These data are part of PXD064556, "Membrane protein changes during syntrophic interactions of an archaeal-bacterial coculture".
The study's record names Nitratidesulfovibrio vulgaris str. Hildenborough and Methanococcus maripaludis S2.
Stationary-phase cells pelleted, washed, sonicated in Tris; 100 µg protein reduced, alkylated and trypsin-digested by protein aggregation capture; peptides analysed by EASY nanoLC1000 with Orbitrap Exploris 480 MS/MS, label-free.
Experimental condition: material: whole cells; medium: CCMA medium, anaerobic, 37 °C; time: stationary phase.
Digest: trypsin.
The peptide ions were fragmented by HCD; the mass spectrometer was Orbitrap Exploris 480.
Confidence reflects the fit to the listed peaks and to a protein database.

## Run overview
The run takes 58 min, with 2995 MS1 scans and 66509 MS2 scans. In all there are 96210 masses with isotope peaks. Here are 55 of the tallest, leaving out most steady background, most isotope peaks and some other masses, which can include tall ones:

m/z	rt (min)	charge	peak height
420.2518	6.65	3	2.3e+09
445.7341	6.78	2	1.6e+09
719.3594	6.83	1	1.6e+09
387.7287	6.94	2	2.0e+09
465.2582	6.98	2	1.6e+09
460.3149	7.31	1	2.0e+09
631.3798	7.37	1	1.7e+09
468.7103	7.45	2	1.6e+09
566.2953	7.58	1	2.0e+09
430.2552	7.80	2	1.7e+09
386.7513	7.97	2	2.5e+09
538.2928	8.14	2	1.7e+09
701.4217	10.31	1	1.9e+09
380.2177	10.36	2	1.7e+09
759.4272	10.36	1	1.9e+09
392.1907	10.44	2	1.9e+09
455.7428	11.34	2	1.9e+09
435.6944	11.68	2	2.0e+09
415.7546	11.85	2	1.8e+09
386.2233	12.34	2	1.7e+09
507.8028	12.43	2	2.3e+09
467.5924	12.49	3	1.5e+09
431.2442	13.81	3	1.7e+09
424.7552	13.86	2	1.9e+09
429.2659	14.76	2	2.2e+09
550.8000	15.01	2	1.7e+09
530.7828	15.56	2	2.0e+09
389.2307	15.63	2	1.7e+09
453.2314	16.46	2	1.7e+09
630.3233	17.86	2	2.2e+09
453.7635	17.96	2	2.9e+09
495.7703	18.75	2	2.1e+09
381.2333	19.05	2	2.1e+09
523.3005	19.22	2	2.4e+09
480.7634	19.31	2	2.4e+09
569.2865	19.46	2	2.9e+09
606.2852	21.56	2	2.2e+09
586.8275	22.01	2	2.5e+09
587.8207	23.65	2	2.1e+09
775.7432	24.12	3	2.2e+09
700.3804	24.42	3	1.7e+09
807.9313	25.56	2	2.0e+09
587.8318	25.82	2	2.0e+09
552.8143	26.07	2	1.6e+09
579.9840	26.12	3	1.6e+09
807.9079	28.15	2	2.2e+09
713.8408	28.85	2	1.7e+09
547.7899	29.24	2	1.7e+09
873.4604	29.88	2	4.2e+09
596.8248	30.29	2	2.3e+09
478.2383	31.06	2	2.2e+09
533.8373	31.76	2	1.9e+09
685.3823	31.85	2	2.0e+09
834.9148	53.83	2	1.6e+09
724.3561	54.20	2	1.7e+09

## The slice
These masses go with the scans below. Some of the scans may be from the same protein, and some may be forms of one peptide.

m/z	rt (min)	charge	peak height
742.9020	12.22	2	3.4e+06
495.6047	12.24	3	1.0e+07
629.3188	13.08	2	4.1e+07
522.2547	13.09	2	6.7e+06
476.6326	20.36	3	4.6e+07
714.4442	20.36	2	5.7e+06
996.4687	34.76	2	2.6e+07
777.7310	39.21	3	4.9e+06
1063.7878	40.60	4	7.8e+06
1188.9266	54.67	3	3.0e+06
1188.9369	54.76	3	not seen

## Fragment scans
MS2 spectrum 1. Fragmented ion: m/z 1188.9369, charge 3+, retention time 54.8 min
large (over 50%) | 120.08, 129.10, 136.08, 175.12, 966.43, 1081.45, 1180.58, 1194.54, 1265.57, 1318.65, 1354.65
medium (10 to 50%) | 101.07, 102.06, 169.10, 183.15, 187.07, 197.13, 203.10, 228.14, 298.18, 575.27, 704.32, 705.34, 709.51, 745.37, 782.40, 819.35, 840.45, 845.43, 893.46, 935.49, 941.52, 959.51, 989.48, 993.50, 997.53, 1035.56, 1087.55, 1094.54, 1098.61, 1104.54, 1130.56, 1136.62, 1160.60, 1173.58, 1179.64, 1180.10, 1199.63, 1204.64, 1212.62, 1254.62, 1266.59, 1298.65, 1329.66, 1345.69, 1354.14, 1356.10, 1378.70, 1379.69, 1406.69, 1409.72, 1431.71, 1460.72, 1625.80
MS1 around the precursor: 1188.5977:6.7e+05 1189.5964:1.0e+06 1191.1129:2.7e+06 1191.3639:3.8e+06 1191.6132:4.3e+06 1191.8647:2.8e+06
Putative IDs:
#1 TTLSDNLLAGAGMISKELAGDQLALDFDEEEAAR 0.90
Protein: Elongation factor 2 (fusA, Q6LXI2, Methanococcus maripaludis)
Annotated peaks: immonium Q at 101.07; immonium E at 102.06; immonium F at 120.08; y1 at 175.12; b2 at 203.10; b3-H2O at 298.18; y5 at 575.27; y6 at 704.32; b7 at 745.37; y7 at 819.35; b8-H2O at 840.45; b19-NH3^2 at 935.49; y8 at 966.43; y9 at 1081.45; y10 at 1194.54; y23^2 at 1254.62; y11 at 1265.57; y25^2 at 1318.65; y26^2 at 1354.14

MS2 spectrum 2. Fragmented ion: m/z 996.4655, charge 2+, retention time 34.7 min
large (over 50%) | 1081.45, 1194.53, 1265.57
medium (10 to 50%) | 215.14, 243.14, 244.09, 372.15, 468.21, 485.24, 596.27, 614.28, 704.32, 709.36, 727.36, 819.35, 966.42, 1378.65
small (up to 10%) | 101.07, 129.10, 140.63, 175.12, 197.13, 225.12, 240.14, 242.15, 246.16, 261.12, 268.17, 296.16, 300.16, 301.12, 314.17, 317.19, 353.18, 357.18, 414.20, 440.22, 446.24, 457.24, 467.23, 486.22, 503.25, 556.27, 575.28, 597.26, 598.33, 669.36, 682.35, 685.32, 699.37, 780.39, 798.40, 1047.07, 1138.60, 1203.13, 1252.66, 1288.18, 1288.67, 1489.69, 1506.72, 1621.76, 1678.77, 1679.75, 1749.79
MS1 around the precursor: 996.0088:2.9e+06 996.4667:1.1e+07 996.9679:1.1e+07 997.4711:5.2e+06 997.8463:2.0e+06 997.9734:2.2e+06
Relative to scan 1, this peptide measures about 1572.87 Da lighter. Recurring here: that scan's y1, y5, y6, y7, y8, y9, y10 and y11.
Putative IDs:
#1 ELAGDQLALDFDEEEAAR 0.99
Protein: Elongation factor 2 (fusA, Q6LXI2, Methanococcus maripaludis)
Annotated peaks: immonium Q at 101.07; y1 at 175.12; a2 at 215.14; b2-H2O at 225.12; QL internal at 242.15; b2 at 243.14; DQ internal at 244.09; y2 at 246.16; b3-H2O at 296.16; ALD internal at 300.16; GDQ internal at 301.12; b3 at 314.17; y3 at 317.19; b4-H2O at 353.18; DQL internal at 357.18; AGDQ internal at 372.15; GDQL internal at 414.20; y4 at 446.24; b5-H2O at 468.21; b5 at 486.22; y5 at 575.28; b6-H2O at 596.27; b6-NH3 at 597.26; b6 at 614.28; a7 at 699.37; y6 at 704.32; b7-H2O at 709.36; b7 at 727.36; b8-H2O at 780.39; b8 at 798.40; y7 at 819.35; y8 at 966.42; y9 at 1081.45; y10 at 1194.53; y11 at 1265.57; y12 at 1378.65; y13-NH3 at 1489.69; y13 at 1506.72; y15 at 1678.77; y16 at 1749.79

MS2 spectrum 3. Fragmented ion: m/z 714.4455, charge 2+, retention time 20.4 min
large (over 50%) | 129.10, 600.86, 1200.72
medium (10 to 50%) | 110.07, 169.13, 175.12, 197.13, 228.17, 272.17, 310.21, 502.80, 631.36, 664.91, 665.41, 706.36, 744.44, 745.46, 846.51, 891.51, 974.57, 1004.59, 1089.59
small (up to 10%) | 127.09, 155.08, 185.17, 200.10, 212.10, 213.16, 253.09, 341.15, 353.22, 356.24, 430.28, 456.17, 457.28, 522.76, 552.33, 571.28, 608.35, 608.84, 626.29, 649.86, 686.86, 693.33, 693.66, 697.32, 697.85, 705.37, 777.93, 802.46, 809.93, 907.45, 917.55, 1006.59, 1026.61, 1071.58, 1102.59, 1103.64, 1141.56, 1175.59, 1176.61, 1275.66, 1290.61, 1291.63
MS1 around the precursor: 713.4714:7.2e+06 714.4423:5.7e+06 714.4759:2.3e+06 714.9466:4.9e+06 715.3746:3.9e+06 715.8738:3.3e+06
Putative IDs:
#1 VKPVLFINKVDR 0.99
Protein: Elongation factor 2 (fusA, Q6LXI2, Methanococcus maripaludis)
Annotated peaks: PV-CO internal at 169.13; y1 at 175.12; VL-CO internal at 185.17; PV internal at 197.13; VL internal at 213.16; b2 at 228.17; PVL internal at 310.21; PVLF internal at 457.28; y8^2 at 502.80; y9^2 at 552.33; y10^2 at 600.86; y5 at 631.36; y11^2 at 664.91; y11^2 iso1 at 665.41; y6 at 744.44; y7 at 891.51; y8 at 1004.59; y10 at 1200.72

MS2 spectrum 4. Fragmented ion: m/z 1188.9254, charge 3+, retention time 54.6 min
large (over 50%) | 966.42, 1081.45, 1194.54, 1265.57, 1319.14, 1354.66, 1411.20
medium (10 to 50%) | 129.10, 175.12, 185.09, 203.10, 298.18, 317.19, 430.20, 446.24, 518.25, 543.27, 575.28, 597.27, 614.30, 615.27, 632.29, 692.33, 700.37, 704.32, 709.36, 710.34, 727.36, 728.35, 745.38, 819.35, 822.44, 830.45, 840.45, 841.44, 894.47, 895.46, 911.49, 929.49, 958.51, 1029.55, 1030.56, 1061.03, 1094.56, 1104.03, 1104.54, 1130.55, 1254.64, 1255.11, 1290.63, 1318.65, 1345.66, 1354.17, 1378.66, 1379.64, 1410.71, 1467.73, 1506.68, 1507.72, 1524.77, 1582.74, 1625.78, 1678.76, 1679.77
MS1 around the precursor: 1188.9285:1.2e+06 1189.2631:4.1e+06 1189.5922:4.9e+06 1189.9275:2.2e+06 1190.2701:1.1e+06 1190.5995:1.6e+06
Same precursor as scan 1 and at about the same time. Recurring here: that scan's y6, y7, y8, y9, y10, y11, y25^2 and y26^2.
Putative IDs:
#1 TTLSDNLLAGAGMISKELAGDQLALDFDEEEAAR 0.99
Protein: Elongation factor 2 (fusA, Q6LXI2, Methanococcus maripaludis)
Annotated peaks: y1 at 175.12; b2-H2O at 185.09; b2 at 203.10; b3-H2O at 298.18; y3 at 317.19; LSDN internal at 430.20; y4 at 446.24; b5 at 518.25; y5 at 575.28; b6-NH3 at 615.27; b6 at 632.29; y6 at 704.32; b7-H2O at 727.36; b7-NH3 at 728.35; b7 at 745.38; y7 at 819.35; b8-H2O at 840.45; b8-NH3 at 841.44; b9-H2O at 911.49; b9 at 929.49; y8 at 966.42; y9 at 1081.45; y20^2 at 1104.03; y20^2 iso1 at 1104.54; y10 at 1194.54; y11 at 1265.57; y25^2 at 1318.65; y25^2 iso1 at 1319.14; y26^2 at 1354.17; y12 at 1378.66; y27^2 at 1410.71; y15 at 1678.76; y15 iso1 at 1679.77

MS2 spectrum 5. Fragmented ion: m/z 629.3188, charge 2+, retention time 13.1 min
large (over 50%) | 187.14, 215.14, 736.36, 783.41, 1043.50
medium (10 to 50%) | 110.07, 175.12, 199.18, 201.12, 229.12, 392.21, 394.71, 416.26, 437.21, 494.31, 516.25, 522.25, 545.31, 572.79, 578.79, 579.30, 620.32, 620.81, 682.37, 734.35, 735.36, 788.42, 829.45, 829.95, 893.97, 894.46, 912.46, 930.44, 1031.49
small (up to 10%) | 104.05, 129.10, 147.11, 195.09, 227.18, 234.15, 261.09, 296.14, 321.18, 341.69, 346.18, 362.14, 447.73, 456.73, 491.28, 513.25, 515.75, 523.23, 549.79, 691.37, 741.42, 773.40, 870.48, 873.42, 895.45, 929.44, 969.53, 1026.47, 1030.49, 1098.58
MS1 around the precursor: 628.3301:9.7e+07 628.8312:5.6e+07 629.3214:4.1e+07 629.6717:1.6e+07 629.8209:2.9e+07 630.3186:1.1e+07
Putative IDs:
#1 TLMETHEQIR 0.99
Protein: Elongation factor 2 (fusA, Q6LXI2, Methanococcus maripaludis)
Annotated peaks: immonium M at 104.05; immonium H at 110.07; y1 at 175.12; a2 at 187.14; b2 at 215.14; ME internal at 261.09; y5^2 at 341.69; b3 at 346.18; y6^2 at 392.21; y3 at 416.26; y7-H2O^2 at 447.73; y7^2 at 456.73; y8-H2O^2 at 513.25; y4 at 545.31; y9^2 at 578.79; y9^2 iso1 at 579.30; y5 at 682.37; y6 at 783.41; y7 at 912.46; y8-NH3 at 1026.47; y8 at 1043.50

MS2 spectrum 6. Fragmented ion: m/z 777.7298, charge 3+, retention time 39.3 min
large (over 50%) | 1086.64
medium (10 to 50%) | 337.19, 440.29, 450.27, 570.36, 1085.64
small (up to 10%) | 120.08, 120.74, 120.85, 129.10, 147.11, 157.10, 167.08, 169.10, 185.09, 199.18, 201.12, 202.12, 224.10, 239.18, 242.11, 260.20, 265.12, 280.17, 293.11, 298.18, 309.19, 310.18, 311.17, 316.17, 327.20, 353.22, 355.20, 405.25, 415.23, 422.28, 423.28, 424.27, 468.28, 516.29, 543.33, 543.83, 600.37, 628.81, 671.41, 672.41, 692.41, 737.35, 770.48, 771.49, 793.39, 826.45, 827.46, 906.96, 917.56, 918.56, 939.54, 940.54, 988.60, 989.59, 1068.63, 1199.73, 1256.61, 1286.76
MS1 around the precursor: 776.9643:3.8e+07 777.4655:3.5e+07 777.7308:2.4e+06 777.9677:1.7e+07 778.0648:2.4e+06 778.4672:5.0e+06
Putative IDs:
#1 EYLINLIDTPGHVDFGGDVTR 0.60
Protein: Elongation factor 2 (fusA, Q6LXI2, Methanococcus maripaludis), if the peptide is right
Annotated peaks: immonium F at 120.08; a2 at 265.12; b2 at 293.11; y12^2 at 628.81; y15^2 at 793.39; y17^2 at 906.96; y12 at 1256.61
Likely also present: LGPSLPAFVTPNVLK, charge 2, m/z 776.96; its peaks: y1 at 147.11; y2 at 260.20; b4 at 355.20; b5 at 468.28; y5 at 570.36; y6 at 671.41; y7 at 770.48; y10 at 1085.64

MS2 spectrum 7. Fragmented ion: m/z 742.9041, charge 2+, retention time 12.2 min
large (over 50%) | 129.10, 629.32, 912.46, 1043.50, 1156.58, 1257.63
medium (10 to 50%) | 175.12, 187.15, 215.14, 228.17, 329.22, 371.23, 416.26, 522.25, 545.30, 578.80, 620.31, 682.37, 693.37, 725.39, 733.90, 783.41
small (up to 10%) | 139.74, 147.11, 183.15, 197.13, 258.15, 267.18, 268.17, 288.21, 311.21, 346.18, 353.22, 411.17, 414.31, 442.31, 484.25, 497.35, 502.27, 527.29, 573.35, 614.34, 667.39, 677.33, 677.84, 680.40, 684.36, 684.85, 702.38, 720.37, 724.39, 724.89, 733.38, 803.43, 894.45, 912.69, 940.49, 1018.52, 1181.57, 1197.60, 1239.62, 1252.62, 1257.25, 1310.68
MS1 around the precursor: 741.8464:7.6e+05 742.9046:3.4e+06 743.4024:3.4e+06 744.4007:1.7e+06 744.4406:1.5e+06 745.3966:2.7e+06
Relative to scan 5, this peptide measures about 227.17 Da heavier. Recurring here: that scan's y1, y3, y4, y5, y6, y7, y8 and y9^2. Moved by the same mass: scan 5's b2 to 442.31 (b4 here), b3 to 573.35 (b5 here).
Putative IDs:
#1 VKTLMETHEQIR 0.99
Protein: Elongation factor 2 (fusA, Q6LXI2, Methanococcus maripaludis)
Annotated peaks: y1 at 175.12; TL-CO internal at 187.15; TL-H2O internal at 197.13; TL internal at 215.14; b2 at 228.17; y2 at 288.21; b3-H2O at 311.21; b3 at 329.22; TLM internal at 346.18; a4 at 414.31; y3 at 416.26; b4 at 442.31; y8^2 at 522.25; y4-H2O at 527.29; y4 at 545.30; b5 at 573.35; y9^2 at 578.80; y10-H2O^2 at 620.31; y10^2 at 629.32; y5 at 682.37; y11-H2O^2 at 684.36; y11-NH3^2 at 684.85; y11^2 at 693.37; b6 at 702.38; prec-H2O^2 at 733.90; y6 at 783.41; b7 at 803.43; y7-H2O at 894.45; y7 at 912.46; b8 at 940.49; y8 at 1043.50; y9 at 1156.58; b10 at 1197.60; y10-H2O at 1239.62; y10 at 1257.63; b11 at 1310.68

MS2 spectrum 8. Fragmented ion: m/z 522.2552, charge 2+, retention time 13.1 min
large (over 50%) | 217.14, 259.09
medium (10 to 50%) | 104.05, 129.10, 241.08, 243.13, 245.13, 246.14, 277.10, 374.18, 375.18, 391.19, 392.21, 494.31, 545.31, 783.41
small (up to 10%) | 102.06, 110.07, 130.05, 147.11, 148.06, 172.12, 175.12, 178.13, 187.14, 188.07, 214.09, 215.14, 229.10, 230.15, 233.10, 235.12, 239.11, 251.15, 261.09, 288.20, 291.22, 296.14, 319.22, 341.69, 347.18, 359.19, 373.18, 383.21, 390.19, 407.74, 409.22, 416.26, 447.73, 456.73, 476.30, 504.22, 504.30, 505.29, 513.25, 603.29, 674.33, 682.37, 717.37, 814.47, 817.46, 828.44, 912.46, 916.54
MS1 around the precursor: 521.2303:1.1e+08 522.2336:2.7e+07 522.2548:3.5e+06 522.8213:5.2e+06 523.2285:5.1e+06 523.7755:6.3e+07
Compared with scan 5, this peptide measures about 214.13 Da lighter. Shared peaks include that scan's y3, y4, y5, y5^2, y6, y6^2, y7 and y7^2.
Putative IDs:
#1 METHEQIR 0.99
Protein: Elongation factor 2 (fusA, Q6LXI2, Methanococcus maripaludis)
Annotated peaks: immonium E at 102.06; immonium M at 104.05; immonium H at 110.07; y1 at 175.12; a2 at 233.10; b2 at 261.09; y2 at 288.20; y5^2 at 341.69; y6-H2O^2 at 383.21; y6^2 at 392.21; y3 at 416.26; y7-H2O^2 at 447.73; y7^2 at 456.73; prec-H2O^2 at 513.25; y4 at 545.31; y5 at 682.37; y6 at 783.41; y7 at 912.46

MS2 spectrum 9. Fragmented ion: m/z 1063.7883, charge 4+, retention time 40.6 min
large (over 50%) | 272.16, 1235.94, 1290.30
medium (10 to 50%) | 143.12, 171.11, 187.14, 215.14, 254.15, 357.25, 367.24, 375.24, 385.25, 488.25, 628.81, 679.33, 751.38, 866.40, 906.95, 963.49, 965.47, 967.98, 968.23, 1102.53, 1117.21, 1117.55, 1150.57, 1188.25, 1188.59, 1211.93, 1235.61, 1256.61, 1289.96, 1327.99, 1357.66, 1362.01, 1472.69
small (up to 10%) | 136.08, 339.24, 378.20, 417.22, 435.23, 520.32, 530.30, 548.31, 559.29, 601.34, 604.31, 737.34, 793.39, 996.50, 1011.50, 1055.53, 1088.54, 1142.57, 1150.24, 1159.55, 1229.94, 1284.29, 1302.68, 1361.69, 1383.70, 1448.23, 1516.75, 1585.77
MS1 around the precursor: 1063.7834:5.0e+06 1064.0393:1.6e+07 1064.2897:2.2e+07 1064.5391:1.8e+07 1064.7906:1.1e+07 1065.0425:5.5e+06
Putative IDs:
#1 GITIYAANVSMVHEYSGKEYLINLIDTPGHVDFGGDVTR 0.99
Protein: Elongation factor 2 (fusA, Q6LXI2, Methanococcus maripaludis)
Annotated peaks: immonium Y at 136.08; a2 at 143.12; b2 at 171.11; IT-CO internal at 187.14; IT internal at 215.14; b3-H2O at 254.15; b3 at 272.16; a4 at 357.25; b4-H2O at 367.24; y3 at 375.24; TIY internal at 378.20; b4 at 385.25; VSMV internal at 417.22; b5-H2O at 530.30; b5 at 548.31; b6-H2O at 601.34; y6 at 604.31; y12^2 at 628.81; y13^2 at 679.33; y7 at 751.38; y15^2 at 793.39; y8 at 866.40; y17^2 at 906.95; y18^2 at 963.49; y9 at 965.47; y27^3 at 1011.50; y10 at 1102.53; y30^3 at 1117.21; y30^3 iso1 at 1117.55; y31^3 at 1150.24; y31^3 iso1 at 1150.57; y11 at 1159.55; y32^3 at 1188.25; y32^3 iso1 at 1188.59; y33^3 at 1211.93; y34^3 at 1235.61; b34^3 at 1235.94; y12 at 1256.61; y35^3 at 1289.96; y35^3 iso1 at 1290.30; y13 at 1357.66; y25^2 at 1383.70; b26^2 at 1448.23; y14 at 1472.69; y27^2 at 1516.75; y15 at 1585.77

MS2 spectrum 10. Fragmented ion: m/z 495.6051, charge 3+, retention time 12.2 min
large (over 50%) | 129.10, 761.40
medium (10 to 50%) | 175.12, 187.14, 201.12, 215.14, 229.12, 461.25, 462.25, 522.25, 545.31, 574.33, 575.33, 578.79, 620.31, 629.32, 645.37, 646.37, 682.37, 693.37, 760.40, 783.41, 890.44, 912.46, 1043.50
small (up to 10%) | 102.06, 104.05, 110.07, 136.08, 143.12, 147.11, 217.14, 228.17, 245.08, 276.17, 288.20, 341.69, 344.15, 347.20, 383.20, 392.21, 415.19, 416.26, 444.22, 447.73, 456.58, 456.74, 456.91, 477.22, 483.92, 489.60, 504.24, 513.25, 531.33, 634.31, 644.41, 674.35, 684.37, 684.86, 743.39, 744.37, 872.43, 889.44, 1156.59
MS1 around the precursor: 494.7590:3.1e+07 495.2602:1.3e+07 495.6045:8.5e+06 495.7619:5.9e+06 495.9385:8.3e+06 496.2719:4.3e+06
The same neutral mass as scan 7, at another charge and at about the same time. Shared peaks include scan 7's y6, y7, y8, y8^2, y9, y9^2, y10^2 and y11^2.
Putative IDs:
#1 VKTLMETHEQIR 0.99
Protein: Elongation factor 2 (fusA, Q6LXI2, Methanococcus maripaludis)
Annotated peaks: immonium E at 102.06; immonium M at 104.05; immonium H at 110.07; y1 at 175.12; b2 at 228.17; y2 at 288.20; y5^2 at 341.69; y6^2 at 392.21; y3 at 416.26; y7-H2O^2 at 447.73; y7^2 at 456.74; prec-H2O^3 at 489.60; y8-H2O^2 at 513.25; y8^2 at 522.25; y4 at 545.31; y9^2 at 578.79; y10-H2O^2 at 620.31; y10^2 at 629.32; y5 at 682.37; y11-NH3^2 at 684.86; y11^2 at 693.37; y6 at 783.41; y7 at 912.46; y8 at 1043.50; y9 at 1156.59
Likely also present: VEDALNATR, charge 2, m/z 494.76; its peaks: b2 at 229.12; y2 at 276.17; b3 at 344.15; y3 at 347.20; b4 at 415.19; y4 at 461.25; y5 at 574.33; y6 at 645.37; y7 at 760.40; y8 at 889.44

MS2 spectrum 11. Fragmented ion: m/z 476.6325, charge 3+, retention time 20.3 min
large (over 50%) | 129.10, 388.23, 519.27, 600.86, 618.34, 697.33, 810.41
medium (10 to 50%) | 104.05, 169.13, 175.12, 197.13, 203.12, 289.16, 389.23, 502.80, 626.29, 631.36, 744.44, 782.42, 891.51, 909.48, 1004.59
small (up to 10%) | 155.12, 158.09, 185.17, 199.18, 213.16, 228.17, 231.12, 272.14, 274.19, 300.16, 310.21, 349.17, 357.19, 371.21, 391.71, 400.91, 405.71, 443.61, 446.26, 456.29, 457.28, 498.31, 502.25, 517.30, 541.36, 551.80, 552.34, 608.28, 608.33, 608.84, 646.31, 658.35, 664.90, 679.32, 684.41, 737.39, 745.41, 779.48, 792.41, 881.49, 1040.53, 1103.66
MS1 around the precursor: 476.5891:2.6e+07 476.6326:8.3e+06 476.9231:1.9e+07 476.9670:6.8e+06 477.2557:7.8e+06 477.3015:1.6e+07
Same neutral mass as scan 3, in a different charge state and at about the same time. The peaks in common include scan 3's y1, y5, y6, y7, y8, y8^2, y9^2 and y10^2.
Putative IDs:
#1 VKPVLFINKVDR 0.99
Protein: Elongation factor 2 (fusA, Q6LXI2, Methanococcus maripaludis)
Annotated peaks: y1-NH3 at 158.09; y1 at 175.12; b2 at 228.17; y2-H2O at 272.14; PVL internal at 310.21; y3-H2O at 371.21; y10^3 at 400.91; y11^3 at 443.61; y7^2 at 446.26; b8^2 at 456.29; PVLF internal at 457.28; y8^2 at 502.80; y9^2 at 552.34; y10^2 at 600.86; y5 at 631.36; PVLFIN internal at 684.41; y6 at 744.44; y7 at 891.51; y8 at 1004.59; y9 at 1103.66
Likely also present: EARPGDAIVMVGGR, charge 3, m/z 476.59; its peaks: y3 at 289.16; b3 at 357.19; y4 at 388.23; y5 at 519.27; y6 at 618.34; b6 at 626.29; b7 at 697.33; b8 at 810.41; b9 at 909.48; b10 at 1040.53

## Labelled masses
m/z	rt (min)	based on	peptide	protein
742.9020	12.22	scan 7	VKTLMETHEQIR	fusA
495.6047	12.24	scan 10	VKTLMETHEQIR	fusA
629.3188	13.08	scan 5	TLMETHEQIR	fusA
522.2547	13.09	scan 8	METHEQIR	fusA
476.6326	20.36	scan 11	VKPVLFINKVDR	fusA
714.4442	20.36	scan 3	VKPVLFINKVDR	fusA
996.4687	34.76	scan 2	ELAGDQLALDFDEEEAAR	fusA
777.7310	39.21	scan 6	EYLINLIDTPGHVDFGGDVTR (uncertain)	fusA, if the peptide is right
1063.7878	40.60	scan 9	GITIYAANVSMVHEYSGKEYLINLIDTPGHVDFGGDVTR	fusA
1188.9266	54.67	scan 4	TTLSDNLLAGAGMISKELAGDQLALDFDEEEAAR	fusA
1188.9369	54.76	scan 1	TTLSDNLLAGAGMISKELAGDQLALDFDEEEAAR	fusA

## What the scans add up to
- Scans 1, 2, 3, 4, 5, 7, 8, 9, 10 and 11: 7 peptides of Elongation factor 2 (fusA, Q6LXI2, Methanococcus maripaludis). These scans cover residues 11-22, 35-107 and 141-152 of its 727 residues. Scan 6 may belong here too.